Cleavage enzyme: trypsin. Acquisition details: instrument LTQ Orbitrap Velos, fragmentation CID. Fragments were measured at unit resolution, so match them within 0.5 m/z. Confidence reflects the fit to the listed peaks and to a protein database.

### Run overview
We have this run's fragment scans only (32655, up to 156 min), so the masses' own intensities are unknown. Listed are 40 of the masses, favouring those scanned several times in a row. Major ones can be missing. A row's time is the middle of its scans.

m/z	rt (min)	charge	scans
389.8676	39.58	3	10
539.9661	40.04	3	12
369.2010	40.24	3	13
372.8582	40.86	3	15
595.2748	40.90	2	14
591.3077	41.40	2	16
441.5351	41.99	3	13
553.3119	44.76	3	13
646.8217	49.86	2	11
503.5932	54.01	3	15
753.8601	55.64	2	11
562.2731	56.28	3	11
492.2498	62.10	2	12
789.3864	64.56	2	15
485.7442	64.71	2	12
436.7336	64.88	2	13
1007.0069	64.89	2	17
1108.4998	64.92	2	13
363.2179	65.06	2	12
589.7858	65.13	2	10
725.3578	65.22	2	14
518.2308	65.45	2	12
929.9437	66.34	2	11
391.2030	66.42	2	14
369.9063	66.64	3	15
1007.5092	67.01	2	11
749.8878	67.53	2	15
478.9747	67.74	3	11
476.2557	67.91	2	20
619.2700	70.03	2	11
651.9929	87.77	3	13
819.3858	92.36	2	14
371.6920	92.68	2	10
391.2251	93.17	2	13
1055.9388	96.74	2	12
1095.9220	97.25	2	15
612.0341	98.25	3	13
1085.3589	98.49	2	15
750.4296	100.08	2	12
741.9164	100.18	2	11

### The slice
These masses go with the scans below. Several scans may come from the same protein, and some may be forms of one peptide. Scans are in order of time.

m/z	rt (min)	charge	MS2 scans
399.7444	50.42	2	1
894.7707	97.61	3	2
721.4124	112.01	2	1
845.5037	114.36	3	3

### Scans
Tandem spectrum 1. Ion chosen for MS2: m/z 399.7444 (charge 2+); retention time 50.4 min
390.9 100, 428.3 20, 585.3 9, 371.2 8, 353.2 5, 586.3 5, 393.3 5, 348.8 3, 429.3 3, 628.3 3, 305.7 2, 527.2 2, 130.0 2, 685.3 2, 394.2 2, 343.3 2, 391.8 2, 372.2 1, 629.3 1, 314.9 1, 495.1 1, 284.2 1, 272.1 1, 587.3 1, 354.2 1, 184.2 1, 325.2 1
Rank 1: LASAIAPR (0.90)
Ions assigned: 428.3 a5 | 390.9 precursor-18(2+)

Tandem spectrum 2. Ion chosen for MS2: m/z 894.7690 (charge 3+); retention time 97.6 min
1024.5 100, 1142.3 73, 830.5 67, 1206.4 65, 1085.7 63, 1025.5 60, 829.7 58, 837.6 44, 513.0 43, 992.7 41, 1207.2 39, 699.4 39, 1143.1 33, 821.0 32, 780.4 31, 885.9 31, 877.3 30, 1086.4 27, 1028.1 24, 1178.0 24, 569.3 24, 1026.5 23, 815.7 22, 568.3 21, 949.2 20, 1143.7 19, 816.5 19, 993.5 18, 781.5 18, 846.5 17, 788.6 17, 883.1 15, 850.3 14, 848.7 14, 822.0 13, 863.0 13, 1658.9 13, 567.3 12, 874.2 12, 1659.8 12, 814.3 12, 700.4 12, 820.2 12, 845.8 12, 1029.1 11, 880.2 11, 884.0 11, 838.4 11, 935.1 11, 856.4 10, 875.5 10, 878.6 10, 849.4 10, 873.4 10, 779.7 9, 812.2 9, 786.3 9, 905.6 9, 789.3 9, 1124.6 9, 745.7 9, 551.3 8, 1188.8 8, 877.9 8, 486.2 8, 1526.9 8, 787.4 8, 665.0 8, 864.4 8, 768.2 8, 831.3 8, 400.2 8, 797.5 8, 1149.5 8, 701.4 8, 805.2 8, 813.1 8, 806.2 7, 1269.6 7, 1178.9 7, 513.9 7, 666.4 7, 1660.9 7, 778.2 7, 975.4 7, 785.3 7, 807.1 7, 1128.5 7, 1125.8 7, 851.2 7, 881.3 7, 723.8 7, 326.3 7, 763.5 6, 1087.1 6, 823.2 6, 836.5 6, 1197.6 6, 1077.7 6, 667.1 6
Rank 1: N[Deamidated]GVGALDASSLSYDHAVPLDPVNVDR (0.90)
Ions assigned: 699.4 y6 | 814.3 y7 | 1024.5 y9 | 666.4 y12(2+) | 723.8 y13(2+) | 848.7 y15(2+) | 905.6 y16(2+) | 949.2 y17(2+) | 1028.1 y19(2+) | 1085.7 y20(2+) | 1142.3 y21(2+) | 1178.0 y22(2+) | 1206.4 y23(2+) | 837.6 y24(3+) | 400.2 b5 | 786.3 b9 | 873.4 b10 | 780.4 b16(2+) | 1658.9 b17 | 829.7 b17(2+) | 878.6 b18(2+) | 935.1 b19(2+) | 486.2 y4-17 | 768.2 b9-18 | 821.0 b17-18(2+) | 513.0 y9(2+) or b6 | 856.4 b10-17 or y25(3+) | 992.7 y18(2+) or b20(2+) | 700.4 y6 iso1 | 1025.5 y9 iso1 | 1659.8 b17 iso1

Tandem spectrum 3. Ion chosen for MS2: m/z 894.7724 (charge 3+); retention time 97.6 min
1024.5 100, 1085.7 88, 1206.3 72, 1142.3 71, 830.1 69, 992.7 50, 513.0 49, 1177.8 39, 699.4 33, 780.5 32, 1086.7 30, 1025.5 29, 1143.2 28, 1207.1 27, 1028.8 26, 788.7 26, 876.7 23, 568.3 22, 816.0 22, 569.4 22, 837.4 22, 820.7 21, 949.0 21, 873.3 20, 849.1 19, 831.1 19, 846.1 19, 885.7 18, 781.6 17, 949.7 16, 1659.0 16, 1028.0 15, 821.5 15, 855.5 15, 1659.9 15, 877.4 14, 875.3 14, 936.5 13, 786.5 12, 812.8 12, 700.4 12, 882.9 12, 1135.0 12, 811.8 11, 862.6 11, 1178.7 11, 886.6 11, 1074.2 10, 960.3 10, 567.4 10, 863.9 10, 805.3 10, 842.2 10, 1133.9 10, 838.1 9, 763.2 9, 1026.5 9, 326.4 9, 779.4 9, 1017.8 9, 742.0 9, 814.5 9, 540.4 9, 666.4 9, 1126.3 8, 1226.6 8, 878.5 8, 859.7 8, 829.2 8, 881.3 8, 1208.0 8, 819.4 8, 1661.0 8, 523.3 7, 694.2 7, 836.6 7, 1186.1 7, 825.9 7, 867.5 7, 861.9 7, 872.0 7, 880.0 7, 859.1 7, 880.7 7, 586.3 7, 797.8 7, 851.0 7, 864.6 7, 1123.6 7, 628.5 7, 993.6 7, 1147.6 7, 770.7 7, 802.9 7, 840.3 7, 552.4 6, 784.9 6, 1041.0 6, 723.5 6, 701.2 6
Same precursor as scan 2 and at about the same time. The peaks in common include that scan's y12(2+), y15(2+), y17(2+), y19(2+), y20(2+), y21(2+), y22(2+) and y23(2+).
Rank 1: N[Deamidated]GVGALDASSLSYDHAVPLDPVNVDR (0.90)
Ions assigned: 699.4 y6 | 814.5 y7 | 1024.5 y9 | 513.0 y9(2+) | 1123.6 y10 | 666.4 y12(2+) | 805.3 y14(2+) | 849.1 y15(2+) | 949.0 y17(2+) | 1028.0 y19(2+) | 1085.7 y20(2+) | 1142.3 y21(2+) | 1177.8 y22(2+) | 1206.3 y23(2+) | 628.5 b7 | 786.5 b9 | 873.3 b10 | 780.5 b16(2+) | 830.1 b17(2+) | 1041.0 b21(2+) | 1147.6 b23(2+) | 992.7 y18(2+) or b20(2+) | 700.4 y6 iso1 | 1025.5 y9 iso1

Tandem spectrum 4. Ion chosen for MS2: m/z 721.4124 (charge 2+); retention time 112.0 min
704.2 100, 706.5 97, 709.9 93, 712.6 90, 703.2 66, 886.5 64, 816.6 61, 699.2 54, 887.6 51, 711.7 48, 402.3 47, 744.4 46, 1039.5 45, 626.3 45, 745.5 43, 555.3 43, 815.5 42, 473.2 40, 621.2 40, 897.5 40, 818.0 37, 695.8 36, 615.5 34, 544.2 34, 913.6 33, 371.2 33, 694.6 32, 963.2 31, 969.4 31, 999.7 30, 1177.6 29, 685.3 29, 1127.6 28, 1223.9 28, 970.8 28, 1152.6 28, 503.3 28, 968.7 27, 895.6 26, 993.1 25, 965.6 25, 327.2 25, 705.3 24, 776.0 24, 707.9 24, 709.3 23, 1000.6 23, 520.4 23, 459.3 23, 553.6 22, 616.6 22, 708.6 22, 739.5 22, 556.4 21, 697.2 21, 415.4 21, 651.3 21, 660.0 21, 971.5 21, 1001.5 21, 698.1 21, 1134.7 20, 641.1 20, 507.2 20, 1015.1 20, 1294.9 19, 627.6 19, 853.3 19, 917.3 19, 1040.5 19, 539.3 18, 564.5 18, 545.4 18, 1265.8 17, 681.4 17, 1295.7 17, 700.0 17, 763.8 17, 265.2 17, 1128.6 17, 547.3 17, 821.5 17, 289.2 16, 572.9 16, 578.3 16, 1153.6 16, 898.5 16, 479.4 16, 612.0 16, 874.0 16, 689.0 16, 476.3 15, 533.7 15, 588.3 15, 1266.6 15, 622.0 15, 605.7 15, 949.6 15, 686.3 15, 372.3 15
Rank 1: SLLQ[Deamidated]LAAEAAALAAK (0.55); SLLQLAAEAAALAAK at M+1 (0.25)
Ions assigned under the best match: 289.2 y3 | 402.3 y4 | 473.2 y5 | 544.2 y6 | 615.5 y7 | 744.4 y8 | 815.5 y9 | 886.5 y10 | 999.7 y11 | 969.4 b10 | 539.3 b5-17 | 681.4 b7-17 | 415.4 a4 | 712.6 precursor-18(2+) | 1000.6 y11 iso1

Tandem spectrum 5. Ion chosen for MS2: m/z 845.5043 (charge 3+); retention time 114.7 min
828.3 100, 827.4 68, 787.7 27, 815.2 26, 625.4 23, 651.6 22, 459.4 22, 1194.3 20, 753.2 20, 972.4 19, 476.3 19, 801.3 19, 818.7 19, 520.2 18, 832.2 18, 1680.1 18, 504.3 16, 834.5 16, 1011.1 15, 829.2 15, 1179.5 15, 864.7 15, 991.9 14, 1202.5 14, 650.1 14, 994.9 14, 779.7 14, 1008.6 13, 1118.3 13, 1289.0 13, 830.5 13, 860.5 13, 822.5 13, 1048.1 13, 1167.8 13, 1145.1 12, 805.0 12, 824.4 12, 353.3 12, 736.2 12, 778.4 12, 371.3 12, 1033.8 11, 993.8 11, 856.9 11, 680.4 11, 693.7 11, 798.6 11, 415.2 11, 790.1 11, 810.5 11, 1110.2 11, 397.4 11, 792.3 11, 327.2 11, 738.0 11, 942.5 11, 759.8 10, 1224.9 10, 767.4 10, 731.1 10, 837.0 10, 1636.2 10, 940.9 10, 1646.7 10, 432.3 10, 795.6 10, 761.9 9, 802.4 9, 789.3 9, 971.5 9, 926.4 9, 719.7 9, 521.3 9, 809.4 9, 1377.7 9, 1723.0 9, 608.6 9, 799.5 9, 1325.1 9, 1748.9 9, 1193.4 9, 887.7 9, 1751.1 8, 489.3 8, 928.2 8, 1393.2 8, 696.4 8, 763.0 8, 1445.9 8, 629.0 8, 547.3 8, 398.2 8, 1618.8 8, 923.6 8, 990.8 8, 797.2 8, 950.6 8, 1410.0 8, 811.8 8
Rank 1: unidentified

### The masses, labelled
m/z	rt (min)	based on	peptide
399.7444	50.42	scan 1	LASAIAPR
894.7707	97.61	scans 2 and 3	N[Deamidated]GVGALDASSLSYDHAVPLDPVNVDR
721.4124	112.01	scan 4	SLLQ[Deamidated]LAAEAAALAAK (uncertain)
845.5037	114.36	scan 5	not assigned